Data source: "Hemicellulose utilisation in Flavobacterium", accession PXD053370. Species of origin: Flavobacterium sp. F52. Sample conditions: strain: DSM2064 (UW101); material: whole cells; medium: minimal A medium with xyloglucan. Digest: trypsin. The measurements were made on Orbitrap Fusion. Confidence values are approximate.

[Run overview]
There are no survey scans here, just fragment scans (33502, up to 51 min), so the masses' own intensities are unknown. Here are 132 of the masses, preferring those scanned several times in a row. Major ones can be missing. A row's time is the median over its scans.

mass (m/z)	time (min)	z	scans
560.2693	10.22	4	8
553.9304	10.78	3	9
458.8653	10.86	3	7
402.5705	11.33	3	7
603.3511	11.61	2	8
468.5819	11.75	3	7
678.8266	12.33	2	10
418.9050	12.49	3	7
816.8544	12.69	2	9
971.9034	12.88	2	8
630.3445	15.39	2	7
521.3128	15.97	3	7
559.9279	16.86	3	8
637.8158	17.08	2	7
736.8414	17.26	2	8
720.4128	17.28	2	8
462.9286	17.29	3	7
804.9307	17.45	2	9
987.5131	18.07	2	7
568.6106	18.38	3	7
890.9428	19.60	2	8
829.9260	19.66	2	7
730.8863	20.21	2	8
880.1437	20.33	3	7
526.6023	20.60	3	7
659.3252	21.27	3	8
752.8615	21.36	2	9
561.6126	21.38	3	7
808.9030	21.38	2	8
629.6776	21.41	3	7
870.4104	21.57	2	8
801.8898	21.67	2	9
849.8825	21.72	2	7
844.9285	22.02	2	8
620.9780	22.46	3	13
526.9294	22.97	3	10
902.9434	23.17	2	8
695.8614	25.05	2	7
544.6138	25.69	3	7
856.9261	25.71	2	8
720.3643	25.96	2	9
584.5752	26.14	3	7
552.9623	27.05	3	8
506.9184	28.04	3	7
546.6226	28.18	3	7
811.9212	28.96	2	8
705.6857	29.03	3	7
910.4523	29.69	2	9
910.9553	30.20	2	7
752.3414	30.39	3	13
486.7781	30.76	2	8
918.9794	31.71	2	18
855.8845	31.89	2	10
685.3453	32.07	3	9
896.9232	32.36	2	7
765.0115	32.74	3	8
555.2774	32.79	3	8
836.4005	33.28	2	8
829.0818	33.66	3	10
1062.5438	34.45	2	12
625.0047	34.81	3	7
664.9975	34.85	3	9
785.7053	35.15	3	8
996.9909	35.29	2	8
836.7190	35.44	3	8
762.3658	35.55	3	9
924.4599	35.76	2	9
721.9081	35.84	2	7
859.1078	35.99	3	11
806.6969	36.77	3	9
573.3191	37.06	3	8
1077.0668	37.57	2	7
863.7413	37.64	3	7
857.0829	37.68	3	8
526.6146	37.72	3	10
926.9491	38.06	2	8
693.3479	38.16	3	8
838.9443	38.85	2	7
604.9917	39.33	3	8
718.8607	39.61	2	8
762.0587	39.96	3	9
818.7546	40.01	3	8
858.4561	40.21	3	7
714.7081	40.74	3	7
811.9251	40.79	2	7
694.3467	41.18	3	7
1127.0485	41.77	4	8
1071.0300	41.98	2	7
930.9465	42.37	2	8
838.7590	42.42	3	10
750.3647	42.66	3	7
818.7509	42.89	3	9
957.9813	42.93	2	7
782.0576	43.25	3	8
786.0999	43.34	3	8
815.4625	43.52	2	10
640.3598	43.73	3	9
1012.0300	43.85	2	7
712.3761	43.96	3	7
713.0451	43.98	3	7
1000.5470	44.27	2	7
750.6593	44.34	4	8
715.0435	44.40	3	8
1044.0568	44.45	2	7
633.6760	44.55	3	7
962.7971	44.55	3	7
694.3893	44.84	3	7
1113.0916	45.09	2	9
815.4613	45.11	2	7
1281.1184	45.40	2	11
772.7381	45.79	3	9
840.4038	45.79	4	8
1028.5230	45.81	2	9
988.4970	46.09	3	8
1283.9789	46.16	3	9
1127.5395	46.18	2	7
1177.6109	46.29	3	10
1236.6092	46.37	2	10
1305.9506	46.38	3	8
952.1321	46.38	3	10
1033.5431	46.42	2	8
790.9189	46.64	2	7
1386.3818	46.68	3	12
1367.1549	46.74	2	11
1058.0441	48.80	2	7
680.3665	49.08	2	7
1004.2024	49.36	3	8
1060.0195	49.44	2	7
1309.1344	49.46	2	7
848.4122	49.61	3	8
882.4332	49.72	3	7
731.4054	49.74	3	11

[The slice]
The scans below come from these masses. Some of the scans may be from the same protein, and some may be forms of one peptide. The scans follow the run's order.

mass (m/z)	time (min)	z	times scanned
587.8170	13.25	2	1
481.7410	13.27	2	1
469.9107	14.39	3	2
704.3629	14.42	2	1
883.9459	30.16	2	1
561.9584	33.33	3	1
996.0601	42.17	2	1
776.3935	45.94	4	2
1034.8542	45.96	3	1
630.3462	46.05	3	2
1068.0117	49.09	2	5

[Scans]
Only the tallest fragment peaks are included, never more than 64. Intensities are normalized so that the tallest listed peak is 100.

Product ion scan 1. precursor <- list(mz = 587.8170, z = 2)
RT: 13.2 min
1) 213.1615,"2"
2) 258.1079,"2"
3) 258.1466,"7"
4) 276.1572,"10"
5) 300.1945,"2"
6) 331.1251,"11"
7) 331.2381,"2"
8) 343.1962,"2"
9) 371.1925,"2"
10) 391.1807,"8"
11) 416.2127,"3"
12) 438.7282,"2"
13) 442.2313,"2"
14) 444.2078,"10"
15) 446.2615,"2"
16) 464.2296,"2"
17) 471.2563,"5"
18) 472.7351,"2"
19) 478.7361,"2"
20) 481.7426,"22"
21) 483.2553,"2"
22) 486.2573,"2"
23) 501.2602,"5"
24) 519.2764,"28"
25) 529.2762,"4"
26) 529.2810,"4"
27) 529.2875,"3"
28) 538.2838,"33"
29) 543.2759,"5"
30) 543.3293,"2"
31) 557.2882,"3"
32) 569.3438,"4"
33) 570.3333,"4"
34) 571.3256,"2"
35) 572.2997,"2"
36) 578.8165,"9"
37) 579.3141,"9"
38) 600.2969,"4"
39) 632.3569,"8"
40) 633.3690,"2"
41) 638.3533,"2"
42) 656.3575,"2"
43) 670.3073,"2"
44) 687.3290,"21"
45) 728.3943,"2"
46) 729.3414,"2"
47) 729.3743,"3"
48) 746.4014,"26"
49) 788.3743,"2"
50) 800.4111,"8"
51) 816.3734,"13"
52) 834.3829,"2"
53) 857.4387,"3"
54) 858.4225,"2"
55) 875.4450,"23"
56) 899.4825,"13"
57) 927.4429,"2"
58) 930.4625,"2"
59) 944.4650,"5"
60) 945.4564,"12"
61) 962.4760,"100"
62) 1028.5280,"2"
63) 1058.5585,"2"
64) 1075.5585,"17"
Fragment annotation: 276.1572 (y2 +EK), 391.1807 (y3 +D), 519.2764 (y4 +K), 632.3569 (y5 +I), 746.4014 (y6 +N), 875.4450 (y7 +E), 962.4760 (y8 +S), 481.7426 (y8^2+), 1075.5585 (y9 +L), 538.2838 (y9^2+), 213.1615 (b2 +VL), 300.1945 (b3 +S), 543.2759 (b5 +EN), 656.3575 (b6 +I), 899.4825 (b8 +KD), 1028.5280 (b9 +E), 258.1466 (y2-H2O), 501.2602 (y4-H2O), 728.3943 (y6-H2O), 729.3743 (y6-NH3), 857.4387 (y7-H2O), 858.4225 (y7-NH3), 944.4650 (y8-H2O), 945.4564 (y8-NH3), 472.7351 (y8-H2O^2+), 529.2810 (y9-H2O^2+), 638.3533 (b6-H2O), 578.8165 (precursor-H2O^2+), 331.1251 (internal SEN), 444.2078 (internal LSEN), 471.2563 (internal NIKD), 486.2573 (internal IKDE), 579.3141 (precursor-H2O^2+ isotope)
Best candidate: VLSENIKDEK
Est. probability: 99%
From: tRNA--hydroxylase (NU08_1144, A0A444W3Z5, Flavobacterium anhuiense)

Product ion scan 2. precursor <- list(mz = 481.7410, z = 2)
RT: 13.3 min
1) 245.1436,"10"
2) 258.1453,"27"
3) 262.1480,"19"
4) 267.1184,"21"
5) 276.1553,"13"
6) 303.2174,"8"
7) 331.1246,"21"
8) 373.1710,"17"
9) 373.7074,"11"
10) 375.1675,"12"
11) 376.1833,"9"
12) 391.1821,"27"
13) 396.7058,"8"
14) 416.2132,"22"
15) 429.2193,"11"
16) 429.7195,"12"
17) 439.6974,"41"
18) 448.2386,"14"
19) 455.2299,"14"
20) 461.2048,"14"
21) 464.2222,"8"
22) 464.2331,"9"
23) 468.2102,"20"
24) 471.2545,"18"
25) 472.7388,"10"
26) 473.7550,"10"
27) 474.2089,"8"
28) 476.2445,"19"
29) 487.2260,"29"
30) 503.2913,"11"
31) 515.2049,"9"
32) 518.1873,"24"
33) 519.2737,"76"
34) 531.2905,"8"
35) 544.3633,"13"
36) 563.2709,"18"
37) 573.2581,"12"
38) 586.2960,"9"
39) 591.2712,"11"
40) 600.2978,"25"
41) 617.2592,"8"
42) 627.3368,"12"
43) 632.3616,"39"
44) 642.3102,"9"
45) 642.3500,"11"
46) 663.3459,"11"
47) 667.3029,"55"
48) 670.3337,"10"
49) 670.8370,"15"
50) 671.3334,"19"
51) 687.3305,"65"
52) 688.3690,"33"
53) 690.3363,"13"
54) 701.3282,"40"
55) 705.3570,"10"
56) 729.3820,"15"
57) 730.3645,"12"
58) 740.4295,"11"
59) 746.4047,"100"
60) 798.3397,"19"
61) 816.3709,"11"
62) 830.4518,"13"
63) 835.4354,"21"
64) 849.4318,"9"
Compared with scan 1, this peptide measures about 212.15 Da lighter. The peaks in common include that scan's y2, y3, y4, y5 and y6. Shifted by that mass: scan 1's b5 to 331.1246 (b3 here), b8 to 687.3305 (b6 here), b9 to 816.3709 (b7 here).
Fragment annotation: 276.1553 (y2 +EK), 391.1821 (y3 +D), 519.2737 (y4 +K), 632.3616 (y5 +I), 746.4047 (y6 +N), 373.7074 (y6^2+), 331.1246 (b3 +SEN), 687.3305 (b6 +IKD), 816.3709 (b7 +E), 258.1453 (y2-H2O), 373.1710 (y3-H2O), 729.3820 (y6-NH3), 429.2193 (y7-H2O^2+), 472.7388 (precursor-H2O^2+), 471.2545 (internal NIKD), 429.7195 (y7-H2O^2+ isotope)
Best candidate: SENIKDEK
Est. probability: 99%
From: tRNA--hydroxylase (NU08_1144, A0A444W3Z5, Flavobacterium anhuiense)

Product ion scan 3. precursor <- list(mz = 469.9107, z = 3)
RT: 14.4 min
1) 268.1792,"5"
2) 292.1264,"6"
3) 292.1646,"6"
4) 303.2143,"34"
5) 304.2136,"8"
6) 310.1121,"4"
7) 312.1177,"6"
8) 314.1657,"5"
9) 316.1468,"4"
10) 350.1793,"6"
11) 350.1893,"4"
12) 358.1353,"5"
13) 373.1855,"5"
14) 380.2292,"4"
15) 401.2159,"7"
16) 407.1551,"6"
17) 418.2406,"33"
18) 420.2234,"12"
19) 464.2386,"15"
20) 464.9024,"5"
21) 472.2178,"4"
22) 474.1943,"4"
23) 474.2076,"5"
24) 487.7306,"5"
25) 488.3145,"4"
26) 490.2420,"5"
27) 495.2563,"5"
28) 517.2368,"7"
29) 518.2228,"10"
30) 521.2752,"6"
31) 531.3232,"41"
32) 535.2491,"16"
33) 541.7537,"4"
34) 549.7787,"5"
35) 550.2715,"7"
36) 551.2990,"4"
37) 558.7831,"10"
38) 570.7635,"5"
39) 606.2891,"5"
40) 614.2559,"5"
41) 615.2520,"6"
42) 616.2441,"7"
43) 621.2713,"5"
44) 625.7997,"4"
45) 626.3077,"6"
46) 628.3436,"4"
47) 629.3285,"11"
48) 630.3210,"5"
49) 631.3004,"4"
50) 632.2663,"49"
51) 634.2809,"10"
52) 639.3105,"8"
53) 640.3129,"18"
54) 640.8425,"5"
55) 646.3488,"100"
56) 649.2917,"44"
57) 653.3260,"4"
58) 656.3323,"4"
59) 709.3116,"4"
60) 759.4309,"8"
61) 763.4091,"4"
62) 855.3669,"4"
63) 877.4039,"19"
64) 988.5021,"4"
Fragment annotation: 303.2143 (y2 +KR), 418.2406 (y3 +D), 531.3232 (y4 +I), 646.3488 (y5 +D), 759.4309 (y6 +I), 988.5021 (y8 +DN), 558.7831 (y9^2+ +Q), 640.3129 (y10^2+ +Y), 292.1646 (b2 +KY), 420.2234 (b3 +Q), 535.2491 (b4 +D), 649.2917 (b5 +N), 877.4039 (b7 +ID), 401.2159 (y3-NH3), 628.3436 (y5-H2O), 629.3285 (y5-NH3), 549.7787 (y9-H2O^2+), 550.2715 (y9-NH3^2+), 517.2368 (b4-H2O), 518.2228 (b4-NH3), 632.2663 (b5-NH3), 316.1468 (b5-H2O^2+), 464.2386 (precursor-NH3^3+), 292.1264 (internal YQ), 358.1353 (internal QDN), 407.1551 (internal YQD)
Best candidate: KYQDNIDIDKR
Est. probability: 99%
From: tRNA--hydroxylase (NU08_1144, A0A444W3Z5, Flavobacterium anhuiense)

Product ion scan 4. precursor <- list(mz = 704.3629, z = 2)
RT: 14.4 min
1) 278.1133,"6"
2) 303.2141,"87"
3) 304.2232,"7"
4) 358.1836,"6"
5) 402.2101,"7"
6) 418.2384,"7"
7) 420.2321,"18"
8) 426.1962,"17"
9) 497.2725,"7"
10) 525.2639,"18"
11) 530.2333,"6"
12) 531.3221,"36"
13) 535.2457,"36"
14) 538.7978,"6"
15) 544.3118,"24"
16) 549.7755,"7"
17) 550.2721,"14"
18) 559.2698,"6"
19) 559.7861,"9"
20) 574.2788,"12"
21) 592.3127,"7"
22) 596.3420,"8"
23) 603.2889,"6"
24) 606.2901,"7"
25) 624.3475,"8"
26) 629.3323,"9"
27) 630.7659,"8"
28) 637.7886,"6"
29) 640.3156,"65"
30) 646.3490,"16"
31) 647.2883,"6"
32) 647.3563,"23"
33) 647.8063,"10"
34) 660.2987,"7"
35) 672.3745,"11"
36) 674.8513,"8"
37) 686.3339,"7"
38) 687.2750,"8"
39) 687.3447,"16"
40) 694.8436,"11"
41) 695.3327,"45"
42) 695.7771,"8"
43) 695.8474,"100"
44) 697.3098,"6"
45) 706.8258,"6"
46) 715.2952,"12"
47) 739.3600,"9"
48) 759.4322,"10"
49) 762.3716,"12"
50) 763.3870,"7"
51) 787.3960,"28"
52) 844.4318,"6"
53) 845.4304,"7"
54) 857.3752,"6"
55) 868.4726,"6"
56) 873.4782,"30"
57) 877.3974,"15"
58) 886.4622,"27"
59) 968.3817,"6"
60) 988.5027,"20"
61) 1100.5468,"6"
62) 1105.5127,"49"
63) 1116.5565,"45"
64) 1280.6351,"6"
The same neutral mass as scan 3, in a different charge state and at about the same time. Shared peaks include that scan's b7, y2, y3, y4, y5, y6, y8 and y10^2+.
Fragment annotation: 303.2141 (y2 +KR), 418.2384 (y3 +D), 531.3221 (y4 +I), 646.3490 (y5 +D), 759.4322 (y6 +I), 873.4782 (y7 +N), 988.5027 (y8 +D), 1116.5565 (y9 +Q), 640.3156 (y10^2+ +Y), 535.2457 (b4), 762.3716 (b6 +NI), 877.3974 (b7 +D), 1105.5127 (b9 +ID), 549.7755 (y9-H2O^2+), 550.2721 (y9-NH3^2+), 402.2101 (b3-H2O), 695.8474 (precursor-NH3^2+)
Best candidate: KYQDNIDIDKR
Est. probability: 99%
From: tRNA--hydroxylase (NU08_1144, A0A444W3Z5, Flavobacterium anhuiense)

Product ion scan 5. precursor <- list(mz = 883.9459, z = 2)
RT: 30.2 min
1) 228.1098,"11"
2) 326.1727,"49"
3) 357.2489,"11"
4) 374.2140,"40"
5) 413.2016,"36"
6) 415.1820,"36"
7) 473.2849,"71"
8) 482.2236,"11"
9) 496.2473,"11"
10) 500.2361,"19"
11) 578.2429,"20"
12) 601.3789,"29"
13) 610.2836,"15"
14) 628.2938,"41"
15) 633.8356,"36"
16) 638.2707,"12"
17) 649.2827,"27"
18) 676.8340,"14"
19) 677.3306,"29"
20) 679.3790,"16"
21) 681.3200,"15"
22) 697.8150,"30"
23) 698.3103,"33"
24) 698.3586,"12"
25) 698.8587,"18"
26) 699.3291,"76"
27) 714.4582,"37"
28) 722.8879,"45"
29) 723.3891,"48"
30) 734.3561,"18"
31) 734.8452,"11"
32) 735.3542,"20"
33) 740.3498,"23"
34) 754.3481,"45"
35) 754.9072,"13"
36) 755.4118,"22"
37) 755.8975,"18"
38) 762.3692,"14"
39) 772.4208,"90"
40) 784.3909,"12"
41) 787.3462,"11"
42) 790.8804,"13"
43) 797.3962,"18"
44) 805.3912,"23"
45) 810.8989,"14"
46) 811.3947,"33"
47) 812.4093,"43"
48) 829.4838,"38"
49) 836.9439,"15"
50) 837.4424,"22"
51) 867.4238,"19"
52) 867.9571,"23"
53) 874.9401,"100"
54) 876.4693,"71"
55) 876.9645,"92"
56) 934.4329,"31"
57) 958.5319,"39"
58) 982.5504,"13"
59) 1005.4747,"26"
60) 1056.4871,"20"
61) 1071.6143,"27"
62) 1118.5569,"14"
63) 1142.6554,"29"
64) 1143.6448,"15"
Fragment annotation: 982.5504 (y8), 633.8356 (y10^2+ +HF), 698.3586 (y11^2+ +E), 754.9072 (y12^2+ +L), 638.2707 (b5), 697.8150 (b11^2+), 754.3481 (b12^2+ +I), 810.8989 (b13^2+ +I), 610.2836 (a5), 874.9401 (precursor-H2O^2+), 698.3103 (b11^2+ isotope), 698.8587 (y11^2+ isotope), 755.4118 (y12^2+ isotope)
Best candidate: EELEHFQMVHNIIK
Est. probability: 90%
From: tRNA--hydroxylase (NU08_1144, A0A444W3Z5, Flavobacterium anhuiense)
Further peaks fit a co-eluting peptide: ADIDYALAEAHTTYGR [z=2] - 415.1820 (b4), 496.2473 (y4), 578.2429 (b5), 649.2827 (b6), 734.3561 (y6), 762.3692 (b7), 805.3912 (y7), 934.4329 (y8), 1005.4747 (y9), 1118.5569 (y10)

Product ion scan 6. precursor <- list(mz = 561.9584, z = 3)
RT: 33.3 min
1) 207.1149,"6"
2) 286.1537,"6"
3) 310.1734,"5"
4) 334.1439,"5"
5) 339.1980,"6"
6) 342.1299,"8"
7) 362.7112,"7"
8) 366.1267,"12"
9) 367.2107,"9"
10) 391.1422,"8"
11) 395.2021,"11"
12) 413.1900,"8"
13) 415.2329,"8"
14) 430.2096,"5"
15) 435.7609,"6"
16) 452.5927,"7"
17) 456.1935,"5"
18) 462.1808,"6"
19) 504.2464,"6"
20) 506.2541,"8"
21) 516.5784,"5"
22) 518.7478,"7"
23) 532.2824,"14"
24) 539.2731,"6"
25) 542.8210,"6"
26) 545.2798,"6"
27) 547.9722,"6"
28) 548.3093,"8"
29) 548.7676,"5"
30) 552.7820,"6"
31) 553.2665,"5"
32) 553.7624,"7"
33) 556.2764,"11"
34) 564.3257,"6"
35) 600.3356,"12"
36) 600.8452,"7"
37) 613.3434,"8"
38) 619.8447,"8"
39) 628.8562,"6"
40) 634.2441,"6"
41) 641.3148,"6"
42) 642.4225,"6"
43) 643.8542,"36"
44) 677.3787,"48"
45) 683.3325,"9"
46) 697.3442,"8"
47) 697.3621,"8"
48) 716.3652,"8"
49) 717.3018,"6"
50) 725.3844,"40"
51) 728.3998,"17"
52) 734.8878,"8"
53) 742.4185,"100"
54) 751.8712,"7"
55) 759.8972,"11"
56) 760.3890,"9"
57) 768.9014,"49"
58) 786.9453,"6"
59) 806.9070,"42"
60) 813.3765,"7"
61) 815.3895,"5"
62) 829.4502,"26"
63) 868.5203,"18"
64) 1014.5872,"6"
Fragment annotation: 532.2824 (y4), 742.4185 (y6 +PL), 435.7609 (y7^2+ +K), 542.8210 (y9^2+ +LT), 600.3356 (y10^2+ +D), 643.8542 (y11^2+ +S), 725.3844 (y12^2+ +Y), 768.9014 (y13^2+ +S), 286.1537 (y2-NH3), 362.7112 (y6-H2O^2+), 759.8972 (y13-H2O^2+), 760.3890 (y13-NH3^2+), 207.1149 (a2), 366.1267 (internal YSD)
Best candidate: FSYSDLTKPLTQQR
Est. probability: 99%

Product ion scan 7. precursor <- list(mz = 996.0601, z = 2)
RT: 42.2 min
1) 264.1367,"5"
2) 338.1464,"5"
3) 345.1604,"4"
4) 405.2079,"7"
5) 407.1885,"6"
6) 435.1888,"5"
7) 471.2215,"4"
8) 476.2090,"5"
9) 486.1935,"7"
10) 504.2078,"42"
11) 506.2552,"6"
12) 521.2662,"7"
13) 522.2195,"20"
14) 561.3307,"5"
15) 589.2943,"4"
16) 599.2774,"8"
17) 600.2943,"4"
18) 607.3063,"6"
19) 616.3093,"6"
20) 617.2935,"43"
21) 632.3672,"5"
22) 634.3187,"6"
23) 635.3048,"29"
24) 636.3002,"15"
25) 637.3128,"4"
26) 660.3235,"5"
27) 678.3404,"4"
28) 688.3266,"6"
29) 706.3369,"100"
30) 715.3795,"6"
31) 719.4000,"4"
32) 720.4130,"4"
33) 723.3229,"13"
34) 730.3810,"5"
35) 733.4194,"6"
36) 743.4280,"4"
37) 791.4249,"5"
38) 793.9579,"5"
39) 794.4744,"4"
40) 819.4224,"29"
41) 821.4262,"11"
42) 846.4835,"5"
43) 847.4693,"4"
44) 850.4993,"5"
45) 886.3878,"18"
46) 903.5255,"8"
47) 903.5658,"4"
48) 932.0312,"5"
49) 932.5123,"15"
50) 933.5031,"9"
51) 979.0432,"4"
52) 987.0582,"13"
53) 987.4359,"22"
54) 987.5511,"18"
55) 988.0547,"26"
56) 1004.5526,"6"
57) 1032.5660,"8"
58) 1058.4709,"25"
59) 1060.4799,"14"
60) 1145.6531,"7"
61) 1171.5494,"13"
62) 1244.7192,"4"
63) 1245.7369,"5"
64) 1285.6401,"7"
Fragment annotation: 561.3307 (y6), 632.3672 (y7 +A), 733.4194 (y8 +T), 903.5255 (y10 +GI), 1032.5660 (y11 +E), 1145.6531 (y12 +I), 1244.7192 (y13 +V), 743.4280 (y15^2+ +QI), 793.9579 (y16^2+ +T), 850.4993 (y17^2+ +L), 932.0312 (y18^2+ +Y), 405.2079 (b3 +QYL), 506.2552 (b4 +T), 634.3187 (b5 +Q), 616.3093 (b5-H2O), 617.2935 (b5-NH3), 730.3810 (b6-NH3), 264.1367 (a2), 987.0582 (precursor-H2O^2+), 987.5511 (precursor-NH3^2+), 988.0547 (precursor-NH3^2+ isotope)
Best candidate: QYLTQIVIEGITAAGGTKK
Est. probability: 99%
From: Large ribosomal subunit protein bL21 (rplU, A0A1G5ART7, Flavobacterium anhuiense)

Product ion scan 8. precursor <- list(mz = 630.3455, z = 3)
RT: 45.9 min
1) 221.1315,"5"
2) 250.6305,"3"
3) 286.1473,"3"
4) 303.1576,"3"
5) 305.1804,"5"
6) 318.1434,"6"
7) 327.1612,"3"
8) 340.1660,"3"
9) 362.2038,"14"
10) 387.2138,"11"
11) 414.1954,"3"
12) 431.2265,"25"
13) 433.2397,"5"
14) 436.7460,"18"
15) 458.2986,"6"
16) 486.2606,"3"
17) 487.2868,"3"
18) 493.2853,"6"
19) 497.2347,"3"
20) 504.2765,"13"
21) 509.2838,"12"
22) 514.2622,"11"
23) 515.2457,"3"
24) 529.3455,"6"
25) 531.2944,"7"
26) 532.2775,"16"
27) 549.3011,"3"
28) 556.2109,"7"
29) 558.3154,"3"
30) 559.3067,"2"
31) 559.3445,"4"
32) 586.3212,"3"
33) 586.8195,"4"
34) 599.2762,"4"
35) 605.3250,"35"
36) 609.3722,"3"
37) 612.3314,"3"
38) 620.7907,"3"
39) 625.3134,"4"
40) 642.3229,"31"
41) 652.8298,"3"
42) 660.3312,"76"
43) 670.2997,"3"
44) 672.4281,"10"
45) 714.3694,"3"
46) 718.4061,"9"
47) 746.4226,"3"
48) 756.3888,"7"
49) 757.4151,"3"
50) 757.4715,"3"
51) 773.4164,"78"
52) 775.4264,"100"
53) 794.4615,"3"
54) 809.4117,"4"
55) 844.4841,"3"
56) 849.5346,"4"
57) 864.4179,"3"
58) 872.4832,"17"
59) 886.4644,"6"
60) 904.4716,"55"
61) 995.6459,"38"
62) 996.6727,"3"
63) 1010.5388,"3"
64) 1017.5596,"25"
Fragment annotation: 305.1804 (y3 +GTK), 362.2038 (y4 +G), 433.2397 (y5 +A), 504.2765 (y6 +A), 605.3250 (y7 +T), 718.4061 (y8 +I), 775.4264 (y9 +G), 904.4716 (y10 +E), 1017.5596 (y11 +I), 509.2838 (y11^2+), 318.1434 (b2 +[Delta:H(2)C(2)]-QY), 431.2265 (b3 +L), 532.2775 (b4 +T), 660.3312 (b5 +Q), 773.4164 (b6 +I), 872.4832 (b7 +V), 486.2606 (y6-H2O), 757.4151 (y9-H2O), 886.4644 (y10-H2O), 414.1954 (b3-NH3), 514.2622 (b4-H2O), 515.2457 (b4-NH3), 642.3229 (b5-H2O), 756.3888 (b6-NH3)
Best candidate: [Delta:H(2)C(2)]-QYLTQIVIEGITAAGGTK
Est. probability: 90%
From: Large ribosomal subunit protein bL21 (rplU, A0A1G5ART7, Flavobacterium anhuiense)

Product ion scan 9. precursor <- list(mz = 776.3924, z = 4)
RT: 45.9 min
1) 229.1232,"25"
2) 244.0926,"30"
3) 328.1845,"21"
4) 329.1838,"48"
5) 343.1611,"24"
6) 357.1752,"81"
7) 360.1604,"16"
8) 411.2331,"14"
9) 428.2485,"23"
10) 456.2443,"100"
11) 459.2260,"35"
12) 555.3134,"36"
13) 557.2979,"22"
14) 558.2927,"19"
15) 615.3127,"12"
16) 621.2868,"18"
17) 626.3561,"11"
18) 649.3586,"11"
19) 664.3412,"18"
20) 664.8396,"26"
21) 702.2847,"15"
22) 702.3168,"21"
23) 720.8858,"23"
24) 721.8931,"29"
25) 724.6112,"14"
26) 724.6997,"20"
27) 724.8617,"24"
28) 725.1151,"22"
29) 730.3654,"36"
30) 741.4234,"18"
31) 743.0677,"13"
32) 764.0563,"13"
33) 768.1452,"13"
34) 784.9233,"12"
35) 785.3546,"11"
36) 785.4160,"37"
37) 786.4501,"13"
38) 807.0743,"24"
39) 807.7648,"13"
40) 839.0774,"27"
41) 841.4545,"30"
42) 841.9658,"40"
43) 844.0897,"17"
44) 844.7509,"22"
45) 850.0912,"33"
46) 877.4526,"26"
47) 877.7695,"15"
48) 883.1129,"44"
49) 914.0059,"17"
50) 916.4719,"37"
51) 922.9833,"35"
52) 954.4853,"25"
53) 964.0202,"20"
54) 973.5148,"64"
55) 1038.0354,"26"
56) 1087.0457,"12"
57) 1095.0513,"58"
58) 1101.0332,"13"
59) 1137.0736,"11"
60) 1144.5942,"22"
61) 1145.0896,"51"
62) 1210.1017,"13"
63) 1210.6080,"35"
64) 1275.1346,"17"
Fragment annotation: 626.3561 (y5), 557.2979 (y9^2+), 664.3412 (y11^2+ +VD), 720.8858 (y12^2+ +I), 784.9233 (y13^2+ +Q), 841.4545 (y14^2+ +L), 922.9833 (y15^2+ +Y), 973.5148 (y16^2+ +T), 1038.0354 (y17^2+ +E), 1095.0513 (y18^2+ +N), 730.3654 (y18^3+), 1144.5942 (y19^2+ +V), 1210.1017 (y20^2+ +M), 807.0743 (y20^3+), 850.0912 (y21^3+ +E), 883.1129 (y22^3+ +V), 244.0926 (b3 +GAD), 357.1752 (b4 +L), 456.2443 (b5 +V), 555.3134 (b6 +V), 1210.6080 (y10-H2O), 329.1838 (a4), 428.2485 (a5), 328.1845 (internal DLV), 343.1611 (internal VNE), 360.1604 (internal VEM), 459.2260 (internal VVEM), 664.8396 (y11^2+ isotope), 1145.0896 (y19^2+ isotope)
Best candidate: GADLVVEMVNETYLQIVDKTEEQTLHK
Est. probability: 99%

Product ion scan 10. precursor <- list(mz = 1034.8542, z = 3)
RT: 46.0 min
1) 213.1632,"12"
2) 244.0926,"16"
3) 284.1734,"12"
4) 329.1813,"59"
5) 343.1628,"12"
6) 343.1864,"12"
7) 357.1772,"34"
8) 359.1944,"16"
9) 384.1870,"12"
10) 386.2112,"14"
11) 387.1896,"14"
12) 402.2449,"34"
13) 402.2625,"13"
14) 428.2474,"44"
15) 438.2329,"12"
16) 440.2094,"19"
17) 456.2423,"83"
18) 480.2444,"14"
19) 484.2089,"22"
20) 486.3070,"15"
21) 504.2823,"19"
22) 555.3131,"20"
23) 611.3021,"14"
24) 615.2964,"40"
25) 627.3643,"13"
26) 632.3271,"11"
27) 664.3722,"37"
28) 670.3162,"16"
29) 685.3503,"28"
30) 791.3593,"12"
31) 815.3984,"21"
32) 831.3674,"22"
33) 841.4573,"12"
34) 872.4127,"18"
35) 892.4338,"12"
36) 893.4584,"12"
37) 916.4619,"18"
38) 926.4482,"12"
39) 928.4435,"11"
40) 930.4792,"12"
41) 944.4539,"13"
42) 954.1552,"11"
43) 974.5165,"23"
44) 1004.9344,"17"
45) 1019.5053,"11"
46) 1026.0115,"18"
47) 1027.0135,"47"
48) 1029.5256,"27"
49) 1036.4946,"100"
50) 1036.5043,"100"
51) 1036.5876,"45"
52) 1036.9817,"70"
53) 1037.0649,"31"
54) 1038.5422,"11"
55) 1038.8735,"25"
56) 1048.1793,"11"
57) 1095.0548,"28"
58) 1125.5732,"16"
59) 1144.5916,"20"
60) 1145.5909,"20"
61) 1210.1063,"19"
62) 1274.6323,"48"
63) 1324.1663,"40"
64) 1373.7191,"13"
Same neutral mass as scan 9, at another charge and at about the same time. Shared peaks include scan 9's b3, b4, b5, b6, y14^2+, y18^2+, y19^2+ and y20^2+.
Fragment annotation: 284.1734 (y2 +HK), 841.4573 (y14^2+), 1095.0548 (y18^2+), 1144.5916 (y19^2+ +V), 1210.1063 (y20^2+ +M), 1274.6323 (y21^2+ +E), 1324.1663 (y22^2+ +V), 244.0926 (b3 +GAD), 357.1772 (b4 +L), 456.2423 (b5 +V), 555.3131 (b6 +V), 815.3984 (b8 +EM), 1029.5256 (y17-NH3^2+), 438.2329 (b5-H2O), 329.1813 (a4), 428.2474 (a5), 343.1628 (internal VNE), 359.1944 (internal KTE)
Best candidate: GADLVVEMVNETYLQIVDKTEEQTLHK
Est. probability: 90%

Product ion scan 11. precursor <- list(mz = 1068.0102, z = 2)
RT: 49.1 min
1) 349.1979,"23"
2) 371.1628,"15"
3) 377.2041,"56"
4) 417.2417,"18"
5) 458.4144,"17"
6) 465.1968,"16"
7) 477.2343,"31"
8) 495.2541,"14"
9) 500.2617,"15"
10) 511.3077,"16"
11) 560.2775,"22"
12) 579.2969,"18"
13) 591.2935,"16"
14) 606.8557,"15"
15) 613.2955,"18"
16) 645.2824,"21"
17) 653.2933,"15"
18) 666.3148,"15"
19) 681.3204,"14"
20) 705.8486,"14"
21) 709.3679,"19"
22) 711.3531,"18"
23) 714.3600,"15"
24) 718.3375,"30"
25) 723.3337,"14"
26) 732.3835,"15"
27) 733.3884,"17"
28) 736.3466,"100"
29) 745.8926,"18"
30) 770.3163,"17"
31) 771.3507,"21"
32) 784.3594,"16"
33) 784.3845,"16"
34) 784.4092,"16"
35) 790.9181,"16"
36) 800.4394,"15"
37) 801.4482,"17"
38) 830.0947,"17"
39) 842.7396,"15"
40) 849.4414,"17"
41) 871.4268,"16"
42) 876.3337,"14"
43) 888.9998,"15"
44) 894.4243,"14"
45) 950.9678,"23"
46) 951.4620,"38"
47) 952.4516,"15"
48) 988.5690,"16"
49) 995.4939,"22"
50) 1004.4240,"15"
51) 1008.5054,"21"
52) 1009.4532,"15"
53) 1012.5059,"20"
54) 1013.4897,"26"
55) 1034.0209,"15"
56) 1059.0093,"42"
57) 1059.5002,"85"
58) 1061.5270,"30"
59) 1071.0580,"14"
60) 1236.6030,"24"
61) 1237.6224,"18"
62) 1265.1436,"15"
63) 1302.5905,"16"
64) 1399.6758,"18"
Fragment annotation: 377.2041 (y3 +TEK), 732.3835 (y6 +NQI), 1008.5054 (y8 +FE), 1236.6030 (y10 +LD), 1399.6758 (y11 +Y), 894.4243 (y15^2+), 950.9678 (y16^2+ +L), 477.2343 (b4), 736.3466 (b7 +TSA), 1012.5059 (b9 +YL), 560.2775 (b5-H2O), 718.3375 (b7-H2O), 1059.0093 (precursor-H2O^2+), 1059.5002 (precursor-NH3^2+), 951.4620 (y16^2+ isotope)
Best candidate: YALETSAYLDFENQITEK
Est. probability: 99%

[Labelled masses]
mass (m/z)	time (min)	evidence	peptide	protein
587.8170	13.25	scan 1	VLSENIKDEK	tRNA--hydroxylase (A0A444W3Z5)
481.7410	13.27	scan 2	SENIKDEK	tRNA--hydroxylase (A0A444W3Z5)
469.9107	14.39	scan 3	KYQDNIDIDKR	tRNA--hydroxylase (A0A444W3Z5)
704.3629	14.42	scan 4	KYQDNIDIDKR	tRNA--hydroxylase (A0A444W3Z5)
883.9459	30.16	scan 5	EELEHFQMVHNIIK	tRNA--hydroxylase (A0A444W3Z5)
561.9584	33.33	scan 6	FSYSDLTKPLTQQR	-
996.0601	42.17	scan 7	QYLTQIVIEGITAAGGTKK	rplU
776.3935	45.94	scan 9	GADLVVEMVNETYLQIVDKTEEQTLHK	-
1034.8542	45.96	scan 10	GADLVVEMVNETYLQIVDKTEEQTLHK	-
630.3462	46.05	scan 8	[Delta:H(2)C(2)]-QYLTQIVIEGITAAGGTK	rplU
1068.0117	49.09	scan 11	YALETSAYLDFENQITEK	-

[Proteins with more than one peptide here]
- Scans 1, 2, 3, 4 and 5: 4 peptides of tRNA--hydroxylase (NU08_1144, A0A444W3Z5, Flavobacterium anhuiense). These scans cover residues 61-74, 126-135 and 160-170 of its 193 residues.
- Scans 7 and 8: 2 peptides of Large ribosomal subunit protein bL21 (rplU, A0A1G5ART7, Flavobacterium anhuiense). These scans cover residues 91-109 of its 147 residues.